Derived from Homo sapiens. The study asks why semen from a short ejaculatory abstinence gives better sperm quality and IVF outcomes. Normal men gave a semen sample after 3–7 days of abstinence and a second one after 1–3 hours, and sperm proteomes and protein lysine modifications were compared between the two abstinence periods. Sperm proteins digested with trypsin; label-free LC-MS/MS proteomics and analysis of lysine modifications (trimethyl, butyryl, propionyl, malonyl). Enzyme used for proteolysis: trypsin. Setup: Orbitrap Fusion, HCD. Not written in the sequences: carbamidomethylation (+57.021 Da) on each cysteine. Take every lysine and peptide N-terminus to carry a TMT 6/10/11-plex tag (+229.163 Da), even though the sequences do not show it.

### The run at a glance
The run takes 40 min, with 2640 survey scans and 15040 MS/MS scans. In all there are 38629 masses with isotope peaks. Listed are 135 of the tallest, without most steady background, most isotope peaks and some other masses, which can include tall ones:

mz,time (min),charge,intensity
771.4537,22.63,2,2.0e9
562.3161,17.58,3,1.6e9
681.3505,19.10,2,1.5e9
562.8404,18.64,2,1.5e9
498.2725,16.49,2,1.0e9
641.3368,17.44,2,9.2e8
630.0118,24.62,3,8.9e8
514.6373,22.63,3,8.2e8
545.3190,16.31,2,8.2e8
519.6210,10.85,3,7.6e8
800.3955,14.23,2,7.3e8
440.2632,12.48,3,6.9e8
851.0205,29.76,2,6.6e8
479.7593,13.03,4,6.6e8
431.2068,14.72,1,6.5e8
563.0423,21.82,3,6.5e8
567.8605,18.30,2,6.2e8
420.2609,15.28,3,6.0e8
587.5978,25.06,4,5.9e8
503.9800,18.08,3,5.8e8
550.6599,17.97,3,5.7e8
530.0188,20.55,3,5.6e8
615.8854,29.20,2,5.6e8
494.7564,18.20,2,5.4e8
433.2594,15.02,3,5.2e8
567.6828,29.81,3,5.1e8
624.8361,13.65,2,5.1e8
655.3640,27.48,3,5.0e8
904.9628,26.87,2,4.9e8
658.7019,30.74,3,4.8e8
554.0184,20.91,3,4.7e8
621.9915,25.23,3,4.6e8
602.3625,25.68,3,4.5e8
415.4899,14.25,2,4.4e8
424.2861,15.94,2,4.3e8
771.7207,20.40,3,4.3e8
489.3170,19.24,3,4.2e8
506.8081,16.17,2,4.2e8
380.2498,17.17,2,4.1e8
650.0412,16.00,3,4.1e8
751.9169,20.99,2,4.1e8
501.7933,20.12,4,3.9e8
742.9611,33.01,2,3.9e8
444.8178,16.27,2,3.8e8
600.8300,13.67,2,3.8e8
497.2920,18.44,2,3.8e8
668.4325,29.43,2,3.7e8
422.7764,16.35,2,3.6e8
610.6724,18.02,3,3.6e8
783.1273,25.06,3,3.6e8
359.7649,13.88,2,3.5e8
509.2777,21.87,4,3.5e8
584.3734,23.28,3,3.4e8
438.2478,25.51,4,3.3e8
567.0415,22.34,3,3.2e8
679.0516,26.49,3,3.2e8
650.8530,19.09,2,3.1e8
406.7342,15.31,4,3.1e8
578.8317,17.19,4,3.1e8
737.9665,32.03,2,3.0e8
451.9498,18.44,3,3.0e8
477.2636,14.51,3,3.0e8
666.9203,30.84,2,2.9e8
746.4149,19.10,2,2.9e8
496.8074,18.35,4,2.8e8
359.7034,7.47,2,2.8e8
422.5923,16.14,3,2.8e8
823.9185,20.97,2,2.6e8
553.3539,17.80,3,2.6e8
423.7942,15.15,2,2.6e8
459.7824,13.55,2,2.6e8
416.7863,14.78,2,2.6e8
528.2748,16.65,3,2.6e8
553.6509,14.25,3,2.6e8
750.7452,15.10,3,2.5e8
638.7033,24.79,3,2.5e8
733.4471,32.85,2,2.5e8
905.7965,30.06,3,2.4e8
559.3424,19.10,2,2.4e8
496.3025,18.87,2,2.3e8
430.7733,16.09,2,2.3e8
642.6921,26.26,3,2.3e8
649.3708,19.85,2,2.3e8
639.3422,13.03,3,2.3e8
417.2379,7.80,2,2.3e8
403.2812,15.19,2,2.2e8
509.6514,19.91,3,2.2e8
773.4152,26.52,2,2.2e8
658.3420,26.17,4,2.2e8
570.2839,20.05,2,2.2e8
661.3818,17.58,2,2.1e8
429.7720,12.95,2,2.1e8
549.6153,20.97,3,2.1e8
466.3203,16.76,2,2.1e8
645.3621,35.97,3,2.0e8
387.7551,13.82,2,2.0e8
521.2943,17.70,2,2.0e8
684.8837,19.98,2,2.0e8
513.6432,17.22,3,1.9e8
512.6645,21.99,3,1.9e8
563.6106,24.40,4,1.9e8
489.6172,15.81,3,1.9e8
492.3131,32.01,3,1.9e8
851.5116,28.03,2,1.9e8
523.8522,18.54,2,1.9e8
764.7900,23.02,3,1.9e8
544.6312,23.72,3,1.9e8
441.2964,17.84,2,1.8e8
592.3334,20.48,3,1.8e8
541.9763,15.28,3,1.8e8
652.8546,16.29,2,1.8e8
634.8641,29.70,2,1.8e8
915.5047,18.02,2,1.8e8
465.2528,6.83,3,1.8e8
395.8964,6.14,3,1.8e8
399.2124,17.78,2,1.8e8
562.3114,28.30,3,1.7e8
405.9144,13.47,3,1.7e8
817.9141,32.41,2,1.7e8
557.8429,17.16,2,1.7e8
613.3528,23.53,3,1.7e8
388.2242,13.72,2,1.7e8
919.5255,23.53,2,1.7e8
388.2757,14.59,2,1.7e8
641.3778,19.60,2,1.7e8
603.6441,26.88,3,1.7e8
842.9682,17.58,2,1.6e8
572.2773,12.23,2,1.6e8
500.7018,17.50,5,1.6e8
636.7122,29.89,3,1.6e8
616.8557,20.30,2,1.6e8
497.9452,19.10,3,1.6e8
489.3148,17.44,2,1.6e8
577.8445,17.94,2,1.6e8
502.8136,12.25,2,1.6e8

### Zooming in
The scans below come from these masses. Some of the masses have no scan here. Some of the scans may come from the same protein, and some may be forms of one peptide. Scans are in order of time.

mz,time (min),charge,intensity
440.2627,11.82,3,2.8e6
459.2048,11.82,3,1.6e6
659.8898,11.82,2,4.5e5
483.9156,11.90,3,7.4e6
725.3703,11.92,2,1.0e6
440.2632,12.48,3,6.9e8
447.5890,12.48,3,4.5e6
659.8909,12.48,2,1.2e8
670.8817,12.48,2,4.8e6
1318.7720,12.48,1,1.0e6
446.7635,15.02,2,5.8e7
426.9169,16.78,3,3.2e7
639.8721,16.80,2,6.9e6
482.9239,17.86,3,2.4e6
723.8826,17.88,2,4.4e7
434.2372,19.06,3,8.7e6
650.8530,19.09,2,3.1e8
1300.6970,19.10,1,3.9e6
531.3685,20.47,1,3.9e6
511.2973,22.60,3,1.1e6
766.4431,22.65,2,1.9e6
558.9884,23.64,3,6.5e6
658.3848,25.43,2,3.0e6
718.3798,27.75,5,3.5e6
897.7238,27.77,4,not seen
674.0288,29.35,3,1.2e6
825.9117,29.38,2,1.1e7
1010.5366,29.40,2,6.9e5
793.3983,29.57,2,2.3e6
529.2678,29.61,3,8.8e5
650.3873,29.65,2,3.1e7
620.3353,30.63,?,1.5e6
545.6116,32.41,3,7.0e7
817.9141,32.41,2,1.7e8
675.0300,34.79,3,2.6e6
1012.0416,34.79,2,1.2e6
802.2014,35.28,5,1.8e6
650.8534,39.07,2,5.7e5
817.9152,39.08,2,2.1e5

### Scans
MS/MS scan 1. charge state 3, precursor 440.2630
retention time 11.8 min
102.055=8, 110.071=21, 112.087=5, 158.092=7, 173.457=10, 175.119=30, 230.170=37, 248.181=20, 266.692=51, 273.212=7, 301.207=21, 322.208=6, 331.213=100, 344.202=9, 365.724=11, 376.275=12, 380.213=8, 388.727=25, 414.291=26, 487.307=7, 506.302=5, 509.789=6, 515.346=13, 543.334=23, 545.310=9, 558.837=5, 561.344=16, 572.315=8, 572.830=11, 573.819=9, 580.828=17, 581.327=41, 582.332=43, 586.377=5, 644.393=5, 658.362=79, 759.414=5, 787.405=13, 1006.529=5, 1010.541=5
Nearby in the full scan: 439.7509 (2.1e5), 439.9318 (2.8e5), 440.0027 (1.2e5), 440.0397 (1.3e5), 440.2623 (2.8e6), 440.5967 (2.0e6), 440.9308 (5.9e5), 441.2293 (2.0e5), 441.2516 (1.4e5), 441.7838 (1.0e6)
Peak labels:
* 175.119 = y1 +R
* 266.692 = y2++ +K
* 331.213 = y3++ +E
* 388.727 = y4++ +D
* 509.789 = y6++ +IE
* 301.207 = b1 +A
* 414.291 = b2 +I
* 543.334 = b3 +E
* 658.362 = b4 +D
* 787.405 = b5 +E
* 572.830 = b6++ +K
* 158.092 = y1-NH3
* 644.393 = y3-NH3
* 322.208 = y3-H2O++
* 759.414 = y4-NH3
* 380.213 = y4-NH3++
* 273.212 = a1
* 487.307 = internal-EK
* 102.055 = immonium E
* 112.087 = immonium R-NH3
* 230.170 = tag ion
Leading candidate: AIEDEKR
Confidence: very high

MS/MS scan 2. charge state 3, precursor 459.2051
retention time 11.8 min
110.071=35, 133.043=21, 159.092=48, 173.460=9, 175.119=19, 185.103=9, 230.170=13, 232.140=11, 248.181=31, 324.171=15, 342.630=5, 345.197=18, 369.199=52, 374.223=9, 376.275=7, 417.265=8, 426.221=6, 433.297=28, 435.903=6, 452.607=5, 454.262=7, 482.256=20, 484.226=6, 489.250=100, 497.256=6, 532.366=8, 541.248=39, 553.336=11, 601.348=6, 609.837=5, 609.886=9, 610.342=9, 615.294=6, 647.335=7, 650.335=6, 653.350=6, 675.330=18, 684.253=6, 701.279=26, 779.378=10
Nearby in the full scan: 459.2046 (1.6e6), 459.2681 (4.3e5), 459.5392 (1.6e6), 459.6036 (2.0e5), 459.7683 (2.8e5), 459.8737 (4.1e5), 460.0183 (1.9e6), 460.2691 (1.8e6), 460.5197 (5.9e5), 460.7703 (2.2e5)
Peak labels:
* 175.119 = y1 +R
* 232.140 = y2 +G
* 369.199 = y3 +H
* 185.103 = y3++
* 484.226 = y4 +D
* 541.248 = y5 +G
* 701.279 = y6 +C
* 374.223 = b2 +GS
* 489.250 = b3 +D
* 675.330 = b4 +W
* 684.253 = y6-NH3
* 342.630 = y6-NH3++
* 647.335 = a4
* 110.071 = immonium H
* 133.043 = immonium C(cam)
* 159.092 = immonium W
* 230.170 = tag ion
Leading candidate: GSDWCGDHGR
Confidence: very high
Probable co-eluting peptide: AEGYEVAHGGR (3+, m/z 458.90): y4 426.221, y5 497.256, b4 650.335, b5 779.378

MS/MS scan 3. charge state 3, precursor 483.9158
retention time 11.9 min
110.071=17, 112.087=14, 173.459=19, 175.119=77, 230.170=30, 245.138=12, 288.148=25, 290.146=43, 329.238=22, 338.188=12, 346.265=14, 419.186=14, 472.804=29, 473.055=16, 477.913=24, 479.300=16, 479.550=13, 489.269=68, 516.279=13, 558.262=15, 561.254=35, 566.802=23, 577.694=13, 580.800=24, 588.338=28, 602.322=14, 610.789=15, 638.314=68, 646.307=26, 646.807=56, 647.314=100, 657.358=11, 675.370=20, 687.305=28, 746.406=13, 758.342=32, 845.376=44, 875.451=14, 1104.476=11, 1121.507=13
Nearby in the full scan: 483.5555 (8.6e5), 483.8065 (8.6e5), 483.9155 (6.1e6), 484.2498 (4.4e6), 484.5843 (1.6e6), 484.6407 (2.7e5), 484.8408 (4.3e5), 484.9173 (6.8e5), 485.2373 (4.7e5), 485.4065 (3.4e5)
Peak labels:
* 175.119 = y1 +R
* 290.146 = y2 +N(+0.98)
* 419.186 = y3 +E
* 288.148 = y4++ +R
* 1121.507 = y9
* 561.254 = y9++
* 329.238 = b1 +V
* 489.269 = b2 +C
* 588.338 = b3 +V
* 675.370 = b4 +S
* 746.406 = b5 +A
* 875.451 = b6 +E
* 516.279 = b7++ +R
* 580.800 = b8++ +E
* 638.314 = b9++ +N(+0.98)
* 558.262 = y4-NH3
* 687.305 = y5-NH3
* 758.342 = y6-NH3
* 845.376 = y7-NH3
* 1104.476 = y9-NH3
* 657.358 = b4-H2O
* 477.913 = precursor-H2O+++
* 112.087 = immonium R-NH3
* 230.170 = tag ion
Leading candidate: VCVSAEREN(+0.98)R
Confidence: very high

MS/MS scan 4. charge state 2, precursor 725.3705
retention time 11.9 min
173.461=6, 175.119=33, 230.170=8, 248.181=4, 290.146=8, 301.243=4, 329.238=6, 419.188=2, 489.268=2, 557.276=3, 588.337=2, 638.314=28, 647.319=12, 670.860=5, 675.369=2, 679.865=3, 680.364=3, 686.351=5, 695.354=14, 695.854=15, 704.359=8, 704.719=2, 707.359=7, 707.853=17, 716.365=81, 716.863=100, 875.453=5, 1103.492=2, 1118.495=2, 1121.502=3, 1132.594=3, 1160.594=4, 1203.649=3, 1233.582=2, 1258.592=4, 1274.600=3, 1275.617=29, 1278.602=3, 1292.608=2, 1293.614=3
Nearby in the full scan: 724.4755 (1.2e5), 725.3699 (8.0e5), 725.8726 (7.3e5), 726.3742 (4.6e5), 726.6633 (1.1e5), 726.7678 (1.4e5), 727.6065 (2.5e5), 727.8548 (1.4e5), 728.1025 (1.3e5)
Same neutral mass as scan 3, in a different charge state and at about the same time. Shared peaks include that scan's b3, b4, b6, b9++, y1, y2, y3 and y9.
Peak labels:
* 175.119 = y1 +R
* 290.146 = y2 +N(+0.98)
* 419.188 = y3 +E
* 1121.502 = y9
* 329.238 = b1 +V
* 489.268 = b2 +C
* 588.337 = b3 +V
* 675.369 = b4 +S
* 875.453 = b6 +AE
* 1160.594 = b8 +RE
* 1275.617 = b9 +N(+0.98)
* 638.314 = b9++
* 557.276 = y4-H2O
* 1103.492 = y9-H2O
* 1258.592 = b9-NH3
* 301.243 = a1
* 1132.594 = a8
* 716.365 = precursor-H2O++
* 230.170 = tag ion
* 716.863 = precursor-H2O++ 13C
Leading candidate: VCVSAEREN(+0.98)R
Confidence: very high

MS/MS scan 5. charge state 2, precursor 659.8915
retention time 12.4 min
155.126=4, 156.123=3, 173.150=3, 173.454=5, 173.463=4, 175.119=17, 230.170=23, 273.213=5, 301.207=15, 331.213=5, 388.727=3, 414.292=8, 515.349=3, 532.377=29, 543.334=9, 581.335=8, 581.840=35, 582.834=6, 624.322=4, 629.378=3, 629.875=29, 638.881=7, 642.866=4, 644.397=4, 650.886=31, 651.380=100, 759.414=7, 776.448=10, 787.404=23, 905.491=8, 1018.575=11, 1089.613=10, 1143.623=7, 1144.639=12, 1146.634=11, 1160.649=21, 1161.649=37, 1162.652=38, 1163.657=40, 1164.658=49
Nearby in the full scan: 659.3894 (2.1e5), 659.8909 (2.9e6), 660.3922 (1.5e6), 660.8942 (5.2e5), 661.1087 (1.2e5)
Same neutral mass as scan 1, in a different charge state. The peaks in common include scan 1's b1, b2, b3, b5, y1 and y4++.
Peak labels:
* 175.119 = y1 +R
* 532.377 = y2 +K
* 776.448 = y4 +DE
* 388.727 = y4++
* 905.491 = y5 +E
* 1018.575 = y6 +I
* 301.207 = b1 +A
* 414.292 = b2 +I
* 543.334 = b3 +E
* 787.404 = b5 +DE
* 644.397 = y3-NH3
* 759.414 = y4-NH3
* 273.213 = a1
* 650.886 = precursor-H2O++
* 651.380 = precursor-NH3++
* 230.170 = tag ion
Leading candidate: AIEDEKR
Confidence: high

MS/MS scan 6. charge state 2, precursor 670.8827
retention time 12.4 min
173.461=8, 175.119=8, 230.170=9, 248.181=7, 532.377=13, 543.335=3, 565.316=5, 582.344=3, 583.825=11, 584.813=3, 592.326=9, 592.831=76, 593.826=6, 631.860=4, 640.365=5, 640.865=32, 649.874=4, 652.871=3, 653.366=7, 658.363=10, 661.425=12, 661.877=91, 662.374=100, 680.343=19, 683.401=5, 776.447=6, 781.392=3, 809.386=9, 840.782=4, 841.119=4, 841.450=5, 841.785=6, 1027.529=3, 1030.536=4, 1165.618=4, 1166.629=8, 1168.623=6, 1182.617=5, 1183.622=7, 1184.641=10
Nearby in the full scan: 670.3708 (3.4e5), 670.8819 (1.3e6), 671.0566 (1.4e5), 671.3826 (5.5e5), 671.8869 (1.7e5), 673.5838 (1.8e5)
Compared with scan 5, this peptide measures about 21.98 Da heavier. Recurring here: that scan's y1, y2 and y4. Shifted by that mass: that scan's b3 to 565.316, b5 to 809.386.
Peak labels:
* 175.119 = y1 +R
* 532.377 = y2 +K
* 661.425 = y3 +E
* 776.447 = y4 +D
* 565.316 = b3 +AIE(+21.98)
* 680.343 = b4 +D
* 809.386 = b5 +E
* 583.825 = b6++ +K
* 781.392 = a5
* 661.877 = precursor-H2O++
* 662.374 = precursor-NH3++
* 230.170 = tag ion
Leading candidate: AIEDEKR, carrying a sodium ion in place of a proton (+21.982 Da) at an undetermined site
Confidence: high

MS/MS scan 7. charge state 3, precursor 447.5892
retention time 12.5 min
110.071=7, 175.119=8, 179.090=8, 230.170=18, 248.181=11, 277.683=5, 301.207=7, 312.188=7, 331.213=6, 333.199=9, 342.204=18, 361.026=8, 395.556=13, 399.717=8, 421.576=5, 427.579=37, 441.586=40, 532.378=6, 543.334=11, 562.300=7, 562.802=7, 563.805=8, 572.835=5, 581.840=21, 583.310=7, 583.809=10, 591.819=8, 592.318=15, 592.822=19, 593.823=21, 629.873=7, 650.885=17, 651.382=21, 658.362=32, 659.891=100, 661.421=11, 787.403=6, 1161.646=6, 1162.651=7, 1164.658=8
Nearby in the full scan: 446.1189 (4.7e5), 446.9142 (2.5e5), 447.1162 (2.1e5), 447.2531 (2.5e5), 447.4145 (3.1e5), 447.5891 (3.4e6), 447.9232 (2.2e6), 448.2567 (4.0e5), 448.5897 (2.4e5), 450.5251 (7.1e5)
Same neutral mass as scan 6, at another charge and at about the same time. A modification may sit on another residue here, which would move the fragments between the two sites. The peaks in common include scan 6's y1, y2 and y3.
Peak labels:
* 175.119 = y1 +R
* 532.378 = y2 +K
* 661.421 = y3 +E
* 331.213 = y3++
* 399.717 = y4++ +D(+21.98)
* 301.207 = b1 +A
* 543.334 = b3 +IE
* 441.586 = precursor-H2O+++
* 230.170 = tag ion
Leading candidate: AIEDEKR + a sodium ion in place of a proton (+21.982 Da) (site open)
Confidence: moderate

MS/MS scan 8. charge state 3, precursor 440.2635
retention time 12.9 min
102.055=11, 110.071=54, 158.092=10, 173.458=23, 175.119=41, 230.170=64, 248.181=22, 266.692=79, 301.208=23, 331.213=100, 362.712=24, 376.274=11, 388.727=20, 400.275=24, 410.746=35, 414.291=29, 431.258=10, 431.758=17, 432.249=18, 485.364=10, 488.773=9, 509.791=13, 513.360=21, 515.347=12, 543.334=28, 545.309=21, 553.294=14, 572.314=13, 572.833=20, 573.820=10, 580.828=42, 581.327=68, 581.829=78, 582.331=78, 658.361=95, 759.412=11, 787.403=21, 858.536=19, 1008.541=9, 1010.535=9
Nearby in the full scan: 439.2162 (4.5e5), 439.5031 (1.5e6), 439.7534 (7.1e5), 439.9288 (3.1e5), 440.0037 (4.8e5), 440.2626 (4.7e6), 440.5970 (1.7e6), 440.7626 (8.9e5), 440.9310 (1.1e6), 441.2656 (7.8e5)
Same neutral mass as scan 5, at another charge. Recurring here: scan 5's b1, b2, b3, b5, y1 and y4++.
Peak labels:
* 175.119 = y1 +R
* 266.692 = y2++ +K
* 331.213 = y3++ +E
* 388.727 = y4++ +D
* 509.791 = y6++ +IE
* 301.208 = b1 +A
* 414.291 = b2 +I
* 543.334 = b3 +E
* 658.361 = b4 +D
* 787.403 = b5 +E
* 572.833 = b6++ +K
* 158.092 = y1-NH3
* 759.412 = y4-NH3
* 102.055 = immonium E
* 230.170 = tag ion
Leading candidate: AIEDEKR
Confidence: very high

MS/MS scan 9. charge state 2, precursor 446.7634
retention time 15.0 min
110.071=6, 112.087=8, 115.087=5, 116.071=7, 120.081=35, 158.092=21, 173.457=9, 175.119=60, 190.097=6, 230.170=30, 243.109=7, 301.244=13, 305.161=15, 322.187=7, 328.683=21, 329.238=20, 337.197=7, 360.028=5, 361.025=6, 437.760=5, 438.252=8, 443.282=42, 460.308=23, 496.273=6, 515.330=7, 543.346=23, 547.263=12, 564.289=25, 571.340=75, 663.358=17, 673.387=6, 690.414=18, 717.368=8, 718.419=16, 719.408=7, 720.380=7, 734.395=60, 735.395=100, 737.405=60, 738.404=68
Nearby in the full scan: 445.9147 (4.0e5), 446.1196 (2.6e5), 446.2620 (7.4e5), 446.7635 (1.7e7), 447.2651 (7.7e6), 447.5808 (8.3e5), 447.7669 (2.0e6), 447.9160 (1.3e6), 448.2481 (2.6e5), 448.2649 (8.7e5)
Peak labels:
* 175.119 = y1 +R
* 322.187 = y2 +F
* 443.282 = b3 +AAA
* 571.340 = b5 +GA
* 158.092 = y1-NH3
* 305.161 = y2-NH3
* 543.346 = a5
* 437.760 = precursor-H2O++
* 438.252 = precursor-NH3++
* 112.087 = immonium R-NH3
* 120.081 = immonium F
* 230.170 = tag ion
Leading candidate: AAAGAFR
Confidence: very low

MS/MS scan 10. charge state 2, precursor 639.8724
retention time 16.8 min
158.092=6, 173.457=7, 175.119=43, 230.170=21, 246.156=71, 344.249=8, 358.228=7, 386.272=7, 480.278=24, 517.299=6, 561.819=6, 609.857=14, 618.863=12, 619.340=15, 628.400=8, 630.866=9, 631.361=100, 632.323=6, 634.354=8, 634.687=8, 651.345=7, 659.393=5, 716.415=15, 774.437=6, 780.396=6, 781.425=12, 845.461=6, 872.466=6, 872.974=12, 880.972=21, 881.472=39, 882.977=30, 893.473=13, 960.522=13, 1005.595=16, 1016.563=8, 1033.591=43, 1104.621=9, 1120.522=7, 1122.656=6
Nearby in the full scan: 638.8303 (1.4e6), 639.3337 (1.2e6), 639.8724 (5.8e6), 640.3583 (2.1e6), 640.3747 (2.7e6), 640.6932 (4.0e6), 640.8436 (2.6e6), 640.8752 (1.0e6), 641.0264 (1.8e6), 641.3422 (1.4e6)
Peak labels:
* 175.119 = y1 +R
* 246.156 = y2 +A
* 651.345 = y5 +YIE
* 780.396 = y6 +E
* 893.473 = y7 +I
* 386.272 = b1 +R
* 628.400 = b3 +IE
* 1033.591 = b6 +YIE
* 517.299 = b6++
* 1104.621 = b7 +A
* 158.092 = y1-NH3
* 774.437 = b4-NH3
* 1016.563 = b6-NH3
* 1005.595 = a6
* 630.866 = precursor-H2O++
* 631.361 = precursor-NH3++
* 230.170 = tag ion
Leading candidate: RIEYIEAR
Confidence: very high

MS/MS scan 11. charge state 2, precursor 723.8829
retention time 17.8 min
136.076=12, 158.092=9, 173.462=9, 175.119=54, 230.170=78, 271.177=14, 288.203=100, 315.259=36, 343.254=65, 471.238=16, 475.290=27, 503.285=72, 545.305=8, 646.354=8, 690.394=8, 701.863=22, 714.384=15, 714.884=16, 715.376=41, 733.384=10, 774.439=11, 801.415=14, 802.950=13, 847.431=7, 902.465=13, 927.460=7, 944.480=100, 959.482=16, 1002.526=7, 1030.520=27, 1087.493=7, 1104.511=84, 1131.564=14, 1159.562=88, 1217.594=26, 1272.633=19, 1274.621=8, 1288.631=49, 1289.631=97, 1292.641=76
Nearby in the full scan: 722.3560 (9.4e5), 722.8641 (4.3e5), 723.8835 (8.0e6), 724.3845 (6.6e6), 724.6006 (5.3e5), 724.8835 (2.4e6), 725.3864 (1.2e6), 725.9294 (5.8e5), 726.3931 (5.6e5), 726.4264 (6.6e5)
Peak labels:
* 175.119 = y1 +R
* 288.203 = y2 +I
* 545.305 = y5 +GAE
* 646.354 = y6 +T
* 733.384 = y7 +S
* 847.431 = y8 +N
* 944.480 = y9 +P
* 1104.511 = y10 +C
* 343.254 = b1 +L
* 503.285 = b2 +C
* 714.384 = b4 +PN
* 801.415 = b5 +S
* 902.465 = b6 +T
* 959.482 = b7 +G
* 1030.520 = b8 +A
* 1159.562 = b9 +E
* 158.092 = y1-NH3
* 271.177 = y2-NH3
* 927.460 = y9-NH3
* 1087.493 = y10-NH3
* 315.259 = a1
* 475.290 = a2
* 1002.526 = a8
* 1131.564 = a9
* 714.884 = precursor-H2O++
* 715.376 = precursor-NH3++
* 230.170 = tag ion
Leading candidate: LCPNSTGAEIR
Confidence: very high

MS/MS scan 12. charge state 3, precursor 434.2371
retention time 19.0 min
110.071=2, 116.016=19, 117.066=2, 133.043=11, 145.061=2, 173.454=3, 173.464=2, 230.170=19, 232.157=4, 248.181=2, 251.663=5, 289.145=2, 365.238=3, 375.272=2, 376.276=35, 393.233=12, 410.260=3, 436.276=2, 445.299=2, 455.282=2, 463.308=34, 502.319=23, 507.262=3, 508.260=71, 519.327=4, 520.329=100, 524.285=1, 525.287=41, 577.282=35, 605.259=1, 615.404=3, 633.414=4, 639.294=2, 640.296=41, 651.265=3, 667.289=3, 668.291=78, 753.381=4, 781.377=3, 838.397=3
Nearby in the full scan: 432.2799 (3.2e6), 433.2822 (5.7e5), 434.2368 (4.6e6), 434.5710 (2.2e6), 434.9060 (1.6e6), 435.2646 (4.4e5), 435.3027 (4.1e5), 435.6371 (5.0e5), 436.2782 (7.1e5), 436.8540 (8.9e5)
Peak labels:
* 376.276 = y1 +K
* 463.308 = y2 +S
* 232.157 = y2++
* 520.329 = y3 +G
* 633.414 = y4 +L
* 393.233 = b1 +Y
* 508.260 = b2 +D
* 668.291 = b3 +C
* 781.377 = b4 +L
* 838.397 = b5 +G
* 445.299 = y2-H2O
* 502.319 = y3-H2O
* 251.663 = y3-H2O++
* 615.404 = y4-H2O
* 365.238 = a1
* 640.296 = a3
* 753.381 = a4
* 117.066 = internal-GS-CO
* 145.061 = internal-GS
* 133.043 = immonium C(cam)
* 230.170 = tag ion
Leading candidate: YDCLGSK
Confidence: very high

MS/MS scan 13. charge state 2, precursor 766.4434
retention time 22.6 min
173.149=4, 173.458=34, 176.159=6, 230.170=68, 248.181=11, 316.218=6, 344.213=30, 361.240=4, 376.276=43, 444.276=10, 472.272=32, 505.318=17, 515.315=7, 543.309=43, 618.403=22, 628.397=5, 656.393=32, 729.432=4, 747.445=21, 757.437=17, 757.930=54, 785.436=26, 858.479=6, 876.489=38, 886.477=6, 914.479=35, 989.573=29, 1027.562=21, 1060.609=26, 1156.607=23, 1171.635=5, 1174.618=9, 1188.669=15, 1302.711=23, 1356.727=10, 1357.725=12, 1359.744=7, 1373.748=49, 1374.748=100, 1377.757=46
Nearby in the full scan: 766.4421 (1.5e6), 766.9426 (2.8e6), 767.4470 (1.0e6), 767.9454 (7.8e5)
Peak labels:
* 376.276 = y1 +K
* 505.318 = y2 +E
* 618.403 = y3 +L
* 747.445 = y4 +E
* 876.489 = y5 +E
* 989.573 = y6 +I
* 1060.609 = y7 +A
* 1188.669 = y8 +Q
* 344.213 = b1 +N
* 472.272 = b2 +Q
* 543.309 = b3 +A
* 656.393 = b4 +I
* 785.436 = b5 +E
* 914.479 = b6 +E
* 1027.562 = b7 +L
* 1156.607 = b8 +E
* 729.432 = y4-H2O
* 858.479 = y5-H2O
* 1171.635 = y8-NH3
* 316.218 = a1
* 444.276 = a2
* 515.315 = a3
* 628.397 = a4
* 757.437 = precursor-H2O++
* 757.930 = precursor-NH3++
* 230.170 = tag ion
Leading candidate: NQAIEELEK
Confidence: very high

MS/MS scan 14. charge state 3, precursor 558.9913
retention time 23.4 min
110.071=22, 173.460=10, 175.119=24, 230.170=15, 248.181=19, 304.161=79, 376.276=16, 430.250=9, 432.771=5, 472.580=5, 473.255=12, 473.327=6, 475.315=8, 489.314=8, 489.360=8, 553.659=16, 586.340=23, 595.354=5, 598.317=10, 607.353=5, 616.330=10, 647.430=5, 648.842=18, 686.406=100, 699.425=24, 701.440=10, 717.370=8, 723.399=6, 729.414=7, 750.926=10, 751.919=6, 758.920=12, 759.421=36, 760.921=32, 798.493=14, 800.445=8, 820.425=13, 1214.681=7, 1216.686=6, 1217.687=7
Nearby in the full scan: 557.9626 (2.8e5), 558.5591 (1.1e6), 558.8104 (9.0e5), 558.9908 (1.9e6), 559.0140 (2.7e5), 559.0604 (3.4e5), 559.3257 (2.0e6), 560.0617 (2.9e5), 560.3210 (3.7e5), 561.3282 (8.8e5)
Peak labels:
* 175.119 = y1 +R
* 304.161 = y2 +E
* 430.250 = b2 +AE
* 616.330 = b3 +W
* 729.414 = b4 +L
* 800.445 = b5 +A
* 686.406 = b8++ +VKD
* 750.926 = b9++ +E
* 759.421 = y4-NH3
* 598.317 = b3-H2O
* 230.170 = tag ion
Leading candidate: AEWLAVKDER
Confidence: very high

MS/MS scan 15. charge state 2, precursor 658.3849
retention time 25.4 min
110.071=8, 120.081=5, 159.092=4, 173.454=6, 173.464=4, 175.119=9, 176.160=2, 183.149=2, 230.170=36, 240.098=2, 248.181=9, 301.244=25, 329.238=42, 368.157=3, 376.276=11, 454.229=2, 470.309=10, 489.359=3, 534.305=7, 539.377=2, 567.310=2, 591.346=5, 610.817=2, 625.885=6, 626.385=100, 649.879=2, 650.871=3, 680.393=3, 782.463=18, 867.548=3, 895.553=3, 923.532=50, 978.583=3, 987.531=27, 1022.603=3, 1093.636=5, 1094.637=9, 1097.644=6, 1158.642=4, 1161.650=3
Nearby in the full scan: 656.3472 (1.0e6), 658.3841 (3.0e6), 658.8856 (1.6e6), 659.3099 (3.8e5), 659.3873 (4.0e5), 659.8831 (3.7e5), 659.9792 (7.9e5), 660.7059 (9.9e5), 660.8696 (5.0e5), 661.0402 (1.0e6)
Peak labels:
* 175.119 = y1 +R
* 534.305 = y4 +LM(+15.99)V
* 987.531 = y8
* 329.238 = b1 +V
* 539.377 = b3 +PL
* 782.463 = b5 +QD
* 895.553 = b6 +L
* 470.309 = y4-CH4SO
* 923.532 = y8-CH4SO
* 978.583 = b7-CH4SO
* 301.244 = a1
* 867.548 = a6
* 626.385 = precursor-CH4SO++
* 649.879 = precursor-NH3++
* 454.229 = internal-PLQD
* 567.310 = internal-PLQDL
* 230.170 = tag ion
Leading candidate: VPLQDLM(+15.99)VR
Confidence: very high

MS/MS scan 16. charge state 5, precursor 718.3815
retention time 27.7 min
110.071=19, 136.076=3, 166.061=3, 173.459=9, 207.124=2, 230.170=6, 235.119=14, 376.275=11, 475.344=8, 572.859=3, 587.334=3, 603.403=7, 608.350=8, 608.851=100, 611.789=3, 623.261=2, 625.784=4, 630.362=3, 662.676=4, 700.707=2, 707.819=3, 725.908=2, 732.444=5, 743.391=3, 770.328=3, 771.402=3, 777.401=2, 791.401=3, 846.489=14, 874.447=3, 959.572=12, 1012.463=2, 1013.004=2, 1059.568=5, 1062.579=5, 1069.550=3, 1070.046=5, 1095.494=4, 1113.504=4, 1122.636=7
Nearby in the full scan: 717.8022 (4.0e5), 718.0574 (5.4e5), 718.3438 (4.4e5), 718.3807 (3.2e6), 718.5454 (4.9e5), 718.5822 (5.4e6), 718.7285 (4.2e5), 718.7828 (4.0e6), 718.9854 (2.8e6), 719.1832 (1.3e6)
Peak labels:
* 376.275 = y1 +K
* 475.344 = y2 +V
* 603.403 = y3 +Q
* 732.444 = y4 +E
* 846.489 = y5 +N
* 959.572 = y6 +L
* 1122.636 = y7 +Y
* 1013.004 = y14++
* 1069.550 = y15++ +L
* 791.401 = y17+++ +PH
* 630.362 = b4
* 608.851 = b7++ +KND
* 725.908 = b9++ +PH
* 662.676 = b13+++
* 743.391 = b15+++ +IE
* 207.124 = internal-PH-CO
* 235.119 = internal-PH
* 587.334 = internal-DKN
* 623.261 = internal-PHLCD
* 770.328 = internal-PHLCDF
* 110.071 = immonium H
* 136.076 = immonium Y
* 230.170 = tag ion
* 1070.046 = y15++ 13C
Leading candidate: LATDKNDPHLCDFIETHYLNEQVK
Confidence: very high

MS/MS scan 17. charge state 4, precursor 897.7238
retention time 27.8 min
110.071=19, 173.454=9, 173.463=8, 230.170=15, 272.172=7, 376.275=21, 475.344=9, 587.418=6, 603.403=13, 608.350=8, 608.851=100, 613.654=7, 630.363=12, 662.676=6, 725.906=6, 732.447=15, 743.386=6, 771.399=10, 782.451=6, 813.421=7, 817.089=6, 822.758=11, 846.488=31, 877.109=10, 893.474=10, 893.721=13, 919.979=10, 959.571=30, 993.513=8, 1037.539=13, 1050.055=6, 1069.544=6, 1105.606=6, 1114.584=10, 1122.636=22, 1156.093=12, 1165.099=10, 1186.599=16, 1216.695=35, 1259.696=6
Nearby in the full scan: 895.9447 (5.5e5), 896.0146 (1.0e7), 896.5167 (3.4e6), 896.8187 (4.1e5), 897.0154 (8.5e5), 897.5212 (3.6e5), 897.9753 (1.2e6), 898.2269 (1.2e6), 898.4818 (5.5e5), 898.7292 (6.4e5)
The same neutral mass as scan 16, at another charge and at about the same time. Shared peaks include that scan's y1, y2, y3, y4, y5, y6, y7 and y15++.
Peak labels:
* 376.275 = y1 +K
* 475.344 = y2 +V
* 603.403 = y3 +Q
* 732.447 = y4 +E
* 846.488 = y5 +N
* 959.571 = y6 +L
* 1122.636 = y7 +Y
* 1259.696 = y8 +H
* 1069.544 = y15++
* 1186.599 = y17++ +PH
* 630.363 = b4
* 1216.695 = b7 +KND
* 608.851 = b7++
* 725.906 = b9++ +PH
* 782.451 = b10++ +L
* 919.979 = b12++ +CD
* 613.654 = b12+++
* 993.513 = b13++ +F
* 662.676 = b13+++
* 1050.055 = b14++ +I
* 1114.584 = b15++ +E
* 743.386 = b15+++
* 1165.099 = b16++ +T
* 822.758 = b17+++ +H
* 877.109 = b18+++ +Y
* 1105.606 = y7-NH3
* 1156.093 = b16-H2O++
* 893.474 = precursor-NH3++++
* 110.071 = immonium H
* 230.170 = tag ion
* 893.721 = precursor-NH3++++ 13C
Leading candidate: LATDKNDPHLCDFIETHYLNEQVK
Confidence: very high

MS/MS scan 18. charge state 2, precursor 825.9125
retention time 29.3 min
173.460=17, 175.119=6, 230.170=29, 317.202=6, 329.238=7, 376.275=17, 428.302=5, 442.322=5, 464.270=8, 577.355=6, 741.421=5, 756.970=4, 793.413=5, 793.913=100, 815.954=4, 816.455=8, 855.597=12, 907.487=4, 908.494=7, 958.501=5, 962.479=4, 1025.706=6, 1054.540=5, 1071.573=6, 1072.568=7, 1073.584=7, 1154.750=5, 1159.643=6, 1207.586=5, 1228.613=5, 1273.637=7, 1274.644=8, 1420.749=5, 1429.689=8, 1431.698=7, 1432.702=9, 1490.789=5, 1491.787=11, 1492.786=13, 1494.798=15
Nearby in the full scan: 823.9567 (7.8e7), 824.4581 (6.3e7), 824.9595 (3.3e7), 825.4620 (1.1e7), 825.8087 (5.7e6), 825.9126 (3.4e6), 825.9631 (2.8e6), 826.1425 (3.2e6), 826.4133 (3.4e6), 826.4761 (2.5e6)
Peak labels:
* 175.119 = y1 +R
* 1054.540 = b8
* 1228.613 = y11-CH4SO
* 793.913 = precursor-CH4SO++
* 230.170 = tag ion
Leading candidate: EGYTGFGLFQM(+15.99)R
Confidence: low
Probable co-eluting peptide: VLTSGCDSSALEGLPLIKR (3+, m/z 825.47): b2 442.322, y5 855.597, b7 962.479, y7 1025.706, y8 1154.750, b10 1207.586

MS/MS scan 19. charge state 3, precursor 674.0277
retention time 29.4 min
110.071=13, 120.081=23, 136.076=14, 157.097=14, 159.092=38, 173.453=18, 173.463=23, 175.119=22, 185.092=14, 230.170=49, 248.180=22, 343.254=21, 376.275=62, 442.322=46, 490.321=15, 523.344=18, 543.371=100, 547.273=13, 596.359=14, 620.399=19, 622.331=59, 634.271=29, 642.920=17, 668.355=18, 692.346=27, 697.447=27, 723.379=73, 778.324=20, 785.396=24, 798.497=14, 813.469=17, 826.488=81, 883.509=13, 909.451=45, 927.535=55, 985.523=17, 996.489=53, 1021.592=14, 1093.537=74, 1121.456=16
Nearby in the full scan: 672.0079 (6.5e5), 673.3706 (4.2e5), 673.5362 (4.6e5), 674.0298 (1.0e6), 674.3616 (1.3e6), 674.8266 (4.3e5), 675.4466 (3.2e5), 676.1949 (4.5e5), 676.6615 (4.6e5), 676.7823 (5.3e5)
Peak labels:
* 175.119 = y1 +R
* 622.331 = y6
* 723.379 = y7 +T
* 909.451 = y8 +W
* 996.489 = y9 +S
* 1093.537 = y10 +P
* 547.273 = y10++
* 343.254 = b1 +L
* 442.322 = b2 +V
* 543.371 = b3 +T
* 697.447 = b5 +PG
* 826.488 = b6 +E
* 927.535 = b7 +T
* 798.497 = a6
* 668.355 = precursor-NH3+++
* 157.097 = internal-PS-CO
* 185.092 = internal-PS
* 120.081 = immonium F
* 159.092 = immonium W
* 230.170 = tag ion
Leading candidate: LVTPGETPSWTGSGFVR
Confidence: very high

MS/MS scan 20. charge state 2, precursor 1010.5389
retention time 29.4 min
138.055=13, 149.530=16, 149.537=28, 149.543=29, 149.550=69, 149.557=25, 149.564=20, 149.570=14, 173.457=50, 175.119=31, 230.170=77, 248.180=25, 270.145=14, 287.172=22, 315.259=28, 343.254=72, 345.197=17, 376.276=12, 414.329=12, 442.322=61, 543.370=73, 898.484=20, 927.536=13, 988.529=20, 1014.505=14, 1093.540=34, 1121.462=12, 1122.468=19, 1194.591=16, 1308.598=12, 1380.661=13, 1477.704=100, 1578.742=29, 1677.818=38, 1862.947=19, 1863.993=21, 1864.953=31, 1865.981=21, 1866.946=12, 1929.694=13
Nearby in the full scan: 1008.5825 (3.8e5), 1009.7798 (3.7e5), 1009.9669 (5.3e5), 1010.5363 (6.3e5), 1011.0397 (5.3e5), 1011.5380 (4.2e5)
The same neutral mass as scan 19, in a different charge state and at about the same time. Shared peaks include that scan's b1, b2, b3, b7, y1 and y10.
Peak labels:
* 175.119 = y1 +R
* 1093.540 = y10
* 1194.591 = y11 +T
* 1380.661 = y13 +GE
* 1477.704 = y14 +P
* 1578.742 = y15 +T
* 1677.818 = y16 +V
* 343.254 = b1 +L
* 442.322 = b2 +V
* 543.370 = b3 +T
* 927.536 = b7
* 315.259 = a1
* 414.329 = a2
* 230.170 = tag ion
Leading candidate: LVTPGETPSWTGSGFVR
Confidence: high

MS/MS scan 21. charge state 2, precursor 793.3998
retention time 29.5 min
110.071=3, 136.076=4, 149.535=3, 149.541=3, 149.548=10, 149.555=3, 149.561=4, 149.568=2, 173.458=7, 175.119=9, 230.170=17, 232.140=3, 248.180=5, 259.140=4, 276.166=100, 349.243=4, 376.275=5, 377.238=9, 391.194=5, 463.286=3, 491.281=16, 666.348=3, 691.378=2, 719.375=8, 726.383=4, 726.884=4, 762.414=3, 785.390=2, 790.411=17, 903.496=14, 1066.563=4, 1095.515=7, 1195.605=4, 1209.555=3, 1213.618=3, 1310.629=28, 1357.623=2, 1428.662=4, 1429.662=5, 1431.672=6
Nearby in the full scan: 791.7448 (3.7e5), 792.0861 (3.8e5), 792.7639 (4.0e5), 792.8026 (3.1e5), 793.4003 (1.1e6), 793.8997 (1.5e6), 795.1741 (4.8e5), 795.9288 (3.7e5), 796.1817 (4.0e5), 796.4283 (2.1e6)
Peak labels:
* 175.119 = y1 +R
* 276.166 = y2 +T
* 391.194 = y3 +N(+0.98)
* 1095.515 = y9
* 1209.555 = y10 +N
* 377.238 = b1 +F
* 491.281 = b2 +N
* 719.375 = b4 +PM
* 790.411 = b5 +A
* 903.496 = b6 +I
* 1066.563 = b7 +Y
* 1195.605 = b8 +E
* 1310.629 = b9 +N(+0.98)
* 259.140 = y2-NH3
* 349.243 = a1
* 463.286 = a2
* 691.378 = a4
* 762.414 = a5
* 136.076 = immonium Y
* 230.170 = tag ion
Leading candidate: FNPMAIYEN(+0.98)TR
Confidence: very high

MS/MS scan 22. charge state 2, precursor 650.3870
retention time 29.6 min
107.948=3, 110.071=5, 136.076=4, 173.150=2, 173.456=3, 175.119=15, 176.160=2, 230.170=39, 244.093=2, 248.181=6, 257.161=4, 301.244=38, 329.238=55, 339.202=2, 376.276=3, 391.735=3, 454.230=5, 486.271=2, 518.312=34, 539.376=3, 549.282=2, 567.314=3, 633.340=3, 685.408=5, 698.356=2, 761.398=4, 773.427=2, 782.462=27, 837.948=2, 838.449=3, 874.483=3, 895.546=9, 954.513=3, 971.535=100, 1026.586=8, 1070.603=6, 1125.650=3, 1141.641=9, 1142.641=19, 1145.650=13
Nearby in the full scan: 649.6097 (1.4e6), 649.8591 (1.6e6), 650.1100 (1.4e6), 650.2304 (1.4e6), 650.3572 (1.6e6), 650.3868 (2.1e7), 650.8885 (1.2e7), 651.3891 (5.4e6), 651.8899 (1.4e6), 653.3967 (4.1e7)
Relative to scan 15, the neutral mass is about 16.00 Da lighter. The peaks in common include that scan's b1, b3, b5, b6 and y1. Moved by the same mass: scan 15's y4 to 518.312, y8 to 971.535.
Peak labels:
* 175.119 = y1 +R
* 518.312 = y4 +LMV
* 633.340 = y5 +D
* 761.398 = y6 +Q
* 874.483 = y7 +L
* 971.535 = y8 +P
* 486.271 = y8++
* 329.238 = b1 +V
* 539.376 = b3 +PL
* 782.462 = b5 +QD
* 895.546 = b6 +L
* 1026.586 = b7 +M
* 1125.650 = b8 +V
* 257.161 = y2-NH3
* 954.513 = y8-NH3
* 301.244 = a1
* 244.093 = internal-QD
* 339.202 = internal-PLQ
* 454.230 = internal-PLQD
* 567.314 = internal-PLQDL
* 698.356 = internal-PLQDLM
* 230.170 = tag ion
Leading candidate: VPLQDLMVR
Confidence: very high

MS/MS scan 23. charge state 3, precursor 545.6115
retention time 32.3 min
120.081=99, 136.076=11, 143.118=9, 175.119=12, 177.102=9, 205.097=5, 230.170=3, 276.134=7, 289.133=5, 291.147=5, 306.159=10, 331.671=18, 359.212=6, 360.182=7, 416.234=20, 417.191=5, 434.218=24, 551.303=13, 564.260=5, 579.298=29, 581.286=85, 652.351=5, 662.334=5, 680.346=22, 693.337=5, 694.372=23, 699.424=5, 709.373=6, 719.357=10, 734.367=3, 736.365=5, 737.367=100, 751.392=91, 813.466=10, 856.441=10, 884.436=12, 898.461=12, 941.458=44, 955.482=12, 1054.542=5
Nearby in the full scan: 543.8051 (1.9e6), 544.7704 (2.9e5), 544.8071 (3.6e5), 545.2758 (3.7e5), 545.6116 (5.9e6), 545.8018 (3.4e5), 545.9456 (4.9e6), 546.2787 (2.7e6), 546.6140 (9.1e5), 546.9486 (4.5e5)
Peak labels:
* 175.119 = y1 +R
* 306.159 = y2 +M
* 434.218 = y3 +Q
* 581.286 = y4 +F
* 291.147 = y4++
* 694.372 = y5 +L
* 751.392 = y6 +G
* 898.461 = y7 +F
* 955.482 = y8 +G
* 359.212 = b1 +E
* 416.234 = b2 +G
* 579.298 = b3 +Y
* 680.346 = b4 +T
* 737.367 = b5 +G
* 884.436 = b6 +F
* 941.458 = b7 +G
* 1054.542 = b8 +L
* 289.133 = y2-NH3
* 417.191 = y3-NH3
* 564.260 = y4-NH3
* 734.367 = y6-NH3
* 662.334 = b4-H2O
* 719.357 = b5-H2O
* 551.303 = a3
* 652.351 = a4
* 709.373 = a5
* 856.441 = a6
* 177.102 = internal-GF-CO
* 205.097 = internal-GF
* 276.134 = internal-FQ
* 120.081 = immonium F
* 136.076 = immonium Y
* 230.170 = tag ion
Leading candidate: EGYTGFGLFQMR
Confidence: very high

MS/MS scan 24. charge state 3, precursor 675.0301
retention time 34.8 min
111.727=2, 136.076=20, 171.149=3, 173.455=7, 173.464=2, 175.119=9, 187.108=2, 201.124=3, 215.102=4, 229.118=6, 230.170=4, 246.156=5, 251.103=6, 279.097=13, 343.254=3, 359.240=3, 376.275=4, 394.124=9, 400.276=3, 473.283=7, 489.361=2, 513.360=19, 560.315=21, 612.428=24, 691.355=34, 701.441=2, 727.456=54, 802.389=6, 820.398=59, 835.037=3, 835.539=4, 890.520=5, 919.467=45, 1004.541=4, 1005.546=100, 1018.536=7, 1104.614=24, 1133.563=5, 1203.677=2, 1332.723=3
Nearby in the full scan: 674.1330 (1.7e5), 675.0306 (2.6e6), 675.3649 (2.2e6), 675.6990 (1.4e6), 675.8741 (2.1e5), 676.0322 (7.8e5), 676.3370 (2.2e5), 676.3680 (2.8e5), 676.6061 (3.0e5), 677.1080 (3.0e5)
Peak labels:
* 175.119 = y1 +R
* 246.156 = y2 +A
* 359.240 = y3 +L
* 473.283 = y4 +N
* 560.315 = y5 +S
* 691.355 = y6 +M
* 820.398 = y7 +E
* 919.467 = y8 +V
* 1018.536 = y9 +V
* 1133.563 = y10 +D
* 343.254 = b1 +L
* 400.276 = b2 +G
* 513.360 = b3 +L
* 612.428 = b4 +V
* 727.456 = b5 +D
* 890.520 = b6 +Y
* 1005.546 = b7 +D
* 1104.614 = b8 +V
* 1203.677 = b9 +V
* 1332.723 = b10 +E
* 802.389 = y7-H2O
* 187.108 = internal-VD-CO
* 201.124 = internal-VE-CO
* 215.102 = internal-VD
* 229.118 = internal-VE
* 251.103 = internal-DY-CO
* 279.097 = internal-DY
* 394.124 = internal-DYD
* 136.076 = immonium Y
* 230.170 = tag ion
Leading candidate: LGLVDYDVVEMSNLAR
Confidence: very high

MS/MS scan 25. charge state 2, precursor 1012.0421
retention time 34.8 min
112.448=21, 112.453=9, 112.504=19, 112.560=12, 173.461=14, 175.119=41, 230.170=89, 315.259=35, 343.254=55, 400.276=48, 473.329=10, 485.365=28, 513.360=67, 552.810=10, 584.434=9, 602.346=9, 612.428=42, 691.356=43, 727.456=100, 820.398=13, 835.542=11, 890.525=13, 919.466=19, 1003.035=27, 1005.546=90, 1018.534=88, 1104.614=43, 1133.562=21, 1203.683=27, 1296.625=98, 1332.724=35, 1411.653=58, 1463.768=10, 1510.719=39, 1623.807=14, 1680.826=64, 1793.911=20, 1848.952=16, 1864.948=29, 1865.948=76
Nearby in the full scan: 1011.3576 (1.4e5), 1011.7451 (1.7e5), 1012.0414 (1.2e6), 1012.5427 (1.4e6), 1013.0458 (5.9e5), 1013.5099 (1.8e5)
The same neutral mass as scan 24, at another charge and at about the same time. The peaks in common include that scan's b9, b10, y1, y6, y7, y8, y9 and y10.
Peak labels:
* 175.119 = y1 +R
* 691.356 = y6
* 820.398 = y7 +E
* 919.466 = y8 +V
* 1018.534 = y9 +V
* 1133.562 = y10 +D
* 1296.625 = y11 +Y
* 1411.653 = y12 +D
* 1510.719 = y13 +V
* 1623.807 = y14 +L
* 1680.826 = y15 +G
* 343.254 = b1 +L
* 400.276 = b2 +G
* 513.360 = b3 +L
* 612.428 = b4 +V
* 727.456 = b5 +D
* 890.525 = b6 +Y
* 1005.546 = b7 +D
* 1104.614 = b8 +V
* 1203.683 = b9 +V
* 1332.724 = b10 +E
* 1463.768 = b11 +M
* 1848.952 = b15
* 315.259 = a1
* 485.365 = a3
* 584.434 = a4
* 1003.035 = precursor-H2O++
* 230.170 = tag ion
Leading candidate: LGLVDYDVVEMSNLAR
Confidence: very high

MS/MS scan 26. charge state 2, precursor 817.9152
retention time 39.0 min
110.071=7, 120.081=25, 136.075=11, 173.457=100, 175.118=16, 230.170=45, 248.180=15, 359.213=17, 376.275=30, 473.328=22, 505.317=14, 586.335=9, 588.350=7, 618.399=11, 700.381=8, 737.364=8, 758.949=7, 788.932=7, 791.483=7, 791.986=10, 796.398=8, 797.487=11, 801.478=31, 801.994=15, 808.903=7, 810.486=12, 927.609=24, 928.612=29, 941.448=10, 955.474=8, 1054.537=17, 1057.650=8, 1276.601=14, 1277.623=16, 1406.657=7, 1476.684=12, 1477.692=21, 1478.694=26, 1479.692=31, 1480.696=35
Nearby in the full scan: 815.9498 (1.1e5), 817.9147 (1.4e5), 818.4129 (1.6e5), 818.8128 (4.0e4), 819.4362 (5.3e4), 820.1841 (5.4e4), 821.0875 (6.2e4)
The same neutral mass as scan 23, at another charge, but 7 min later. Recurring here: that scan's b1, b5, b7, b8, y1 and y8.
Peak labels:
* 175.118 = y1 +R
* 955.474 = y8
* 1276.601 = y11 +GYT
* 359.213 = b1 +E
* 737.364 = b5
* 941.448 = b7 +FG
* 1054.537 = b8 +L
* 808.903 = precursor-H2O++
* 120.081 = immonium F
* 136.075 = immonium Y
* 230.170 = tag ion
Leading candidate: EGYTGFGLFQMR
Confidence: very high

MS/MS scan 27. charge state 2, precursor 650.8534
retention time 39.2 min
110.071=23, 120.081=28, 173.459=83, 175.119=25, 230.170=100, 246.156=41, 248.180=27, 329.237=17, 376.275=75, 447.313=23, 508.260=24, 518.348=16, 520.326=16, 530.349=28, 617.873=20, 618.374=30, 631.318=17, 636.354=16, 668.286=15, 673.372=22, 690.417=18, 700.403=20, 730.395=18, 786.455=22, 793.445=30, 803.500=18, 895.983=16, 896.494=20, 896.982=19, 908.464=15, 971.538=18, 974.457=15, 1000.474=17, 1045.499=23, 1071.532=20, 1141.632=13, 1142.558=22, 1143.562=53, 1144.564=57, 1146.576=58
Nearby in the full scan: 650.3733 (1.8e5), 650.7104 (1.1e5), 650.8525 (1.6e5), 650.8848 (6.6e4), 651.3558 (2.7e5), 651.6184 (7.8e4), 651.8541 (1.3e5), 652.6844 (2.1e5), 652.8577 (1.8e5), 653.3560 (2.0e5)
Same neutral mass as scan 12, at another charge, but 20 min later. Shared peaks include scan 12's b2, b3, y1 and y3.
Peak labels:
* 376.275 = y1 +K
* 520.326 = y3 +GS
* 793.445 = y5 +CL
* 908.464 = y6 +D
* 508.260 = b2 +YD
* 668.286 = b3 +C
* 230.170 = tag ion
Leading candidate: YDCLGSK
Confidence: very high

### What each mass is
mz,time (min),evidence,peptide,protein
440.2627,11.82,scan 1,AIEDEKR,ODF1
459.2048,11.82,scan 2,GSDWCGDHGR,LYZL4
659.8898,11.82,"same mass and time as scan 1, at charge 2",AIEDEKR,ODF1
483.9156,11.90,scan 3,VCVSAEREN(+0.98)R,ODF1
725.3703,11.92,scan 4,VCVSAEREN(+0.98)R,ODF1
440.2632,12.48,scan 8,AIEDEKR,ODF1
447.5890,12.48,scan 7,"AIEDEKR, carrying a sodium ion in place of a proton (+21.982 Da) at an undetermined site (uncertain)","ODF1, if the peptide is right"
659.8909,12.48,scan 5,AIEDEKR,ODF1
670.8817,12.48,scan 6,AIEDEKR + a sodium ion in place of a proton (+21.982 Da) (site open),ODF1
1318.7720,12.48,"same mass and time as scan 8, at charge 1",AIEDEKR,ODF1
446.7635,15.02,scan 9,AAAGAFR (only a guess),"ISCU, if the peptide is right"
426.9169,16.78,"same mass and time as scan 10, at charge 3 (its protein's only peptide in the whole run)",RIEYIEAR,BRK1 (rests on one peptide)
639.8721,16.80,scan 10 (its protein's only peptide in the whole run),RIEYIEAR,BRK1 (rests on one peptide)
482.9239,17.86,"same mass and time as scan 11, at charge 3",LCPNSTGAEIR,PSMC2
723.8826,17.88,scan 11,LCPNSTGAEIR,PSMC2
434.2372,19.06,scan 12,YDCLGSK,ODF1
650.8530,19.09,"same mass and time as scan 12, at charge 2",YDCLGSK,ODF1
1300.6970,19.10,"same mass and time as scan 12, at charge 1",YDCLGSK,ODF1
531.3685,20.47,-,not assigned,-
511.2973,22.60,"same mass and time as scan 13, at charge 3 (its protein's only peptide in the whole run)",NQAIEELEK,STK26 (rests on one peptide)
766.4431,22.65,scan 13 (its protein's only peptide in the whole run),NQAIEELEK,STK26 (rests on one peptide)
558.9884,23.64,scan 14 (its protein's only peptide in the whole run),AEWLAVKDER,CANT1 (rests on one peptide)
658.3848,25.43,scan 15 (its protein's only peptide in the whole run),VPLQDLM(+15.99)VR,DNPEP (rests on one peptide)
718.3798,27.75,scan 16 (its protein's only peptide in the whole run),LATDKNDPHLCDFIETHYLNEQVK,FTH1 (rests on one peptide)
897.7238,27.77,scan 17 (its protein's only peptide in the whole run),LATDKNDPHLCDFIETHYLNEQVK,FTH1 (rests on one peptide)
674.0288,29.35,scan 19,LVTPGETPSWTGSGFVR,LAMB2
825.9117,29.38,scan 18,EGYTGFGLFQM(+15.99)R (uncertain),"LYZL4, if the peptide is right"
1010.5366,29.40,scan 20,LVTPGETPSWTGSGFVR,LAMB2
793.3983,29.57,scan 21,FNPMAIYEN(+0.98)TR,LYZL4
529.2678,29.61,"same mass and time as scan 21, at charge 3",FNPMAIYEN(+0.98)TR,LYZL4
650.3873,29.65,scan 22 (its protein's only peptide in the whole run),VPLQDLMVR,DNPEP (rests on one peptide)
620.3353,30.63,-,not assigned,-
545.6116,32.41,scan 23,EGYTGFGLFQMR,LYZL4
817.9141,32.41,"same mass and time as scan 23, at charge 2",EGYTGFGLFQMR,LYZL4
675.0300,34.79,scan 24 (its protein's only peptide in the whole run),LGLVDYDVVEMSNLAR,MOCS3 (rests on one peptide)
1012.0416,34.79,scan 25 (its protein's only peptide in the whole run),LGLVDYDVVEMSNLAR,MOCS3 (rests on one peptide)
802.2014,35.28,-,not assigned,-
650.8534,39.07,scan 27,YDCLGSK,ODF1
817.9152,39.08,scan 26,EGYTGFGLFQMR,LYZL4

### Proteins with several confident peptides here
- Scans 1, 3, 4, 5, 6, 8, 12 and 27: 3 peptides of Outer dense fiber protein 1 (ODF1, Q14990). These scans cover residues 97-103 and 148-164 of its 250 residues. Scan 7 may belong here too.
- Scans 2, 21, 23 and 26: 3 peptides of Lysozyme-like protein 4 (LYZL4, Q96KX0). These scans cover residues 57-89 of its 146 residues. Scan 18 may belong here too.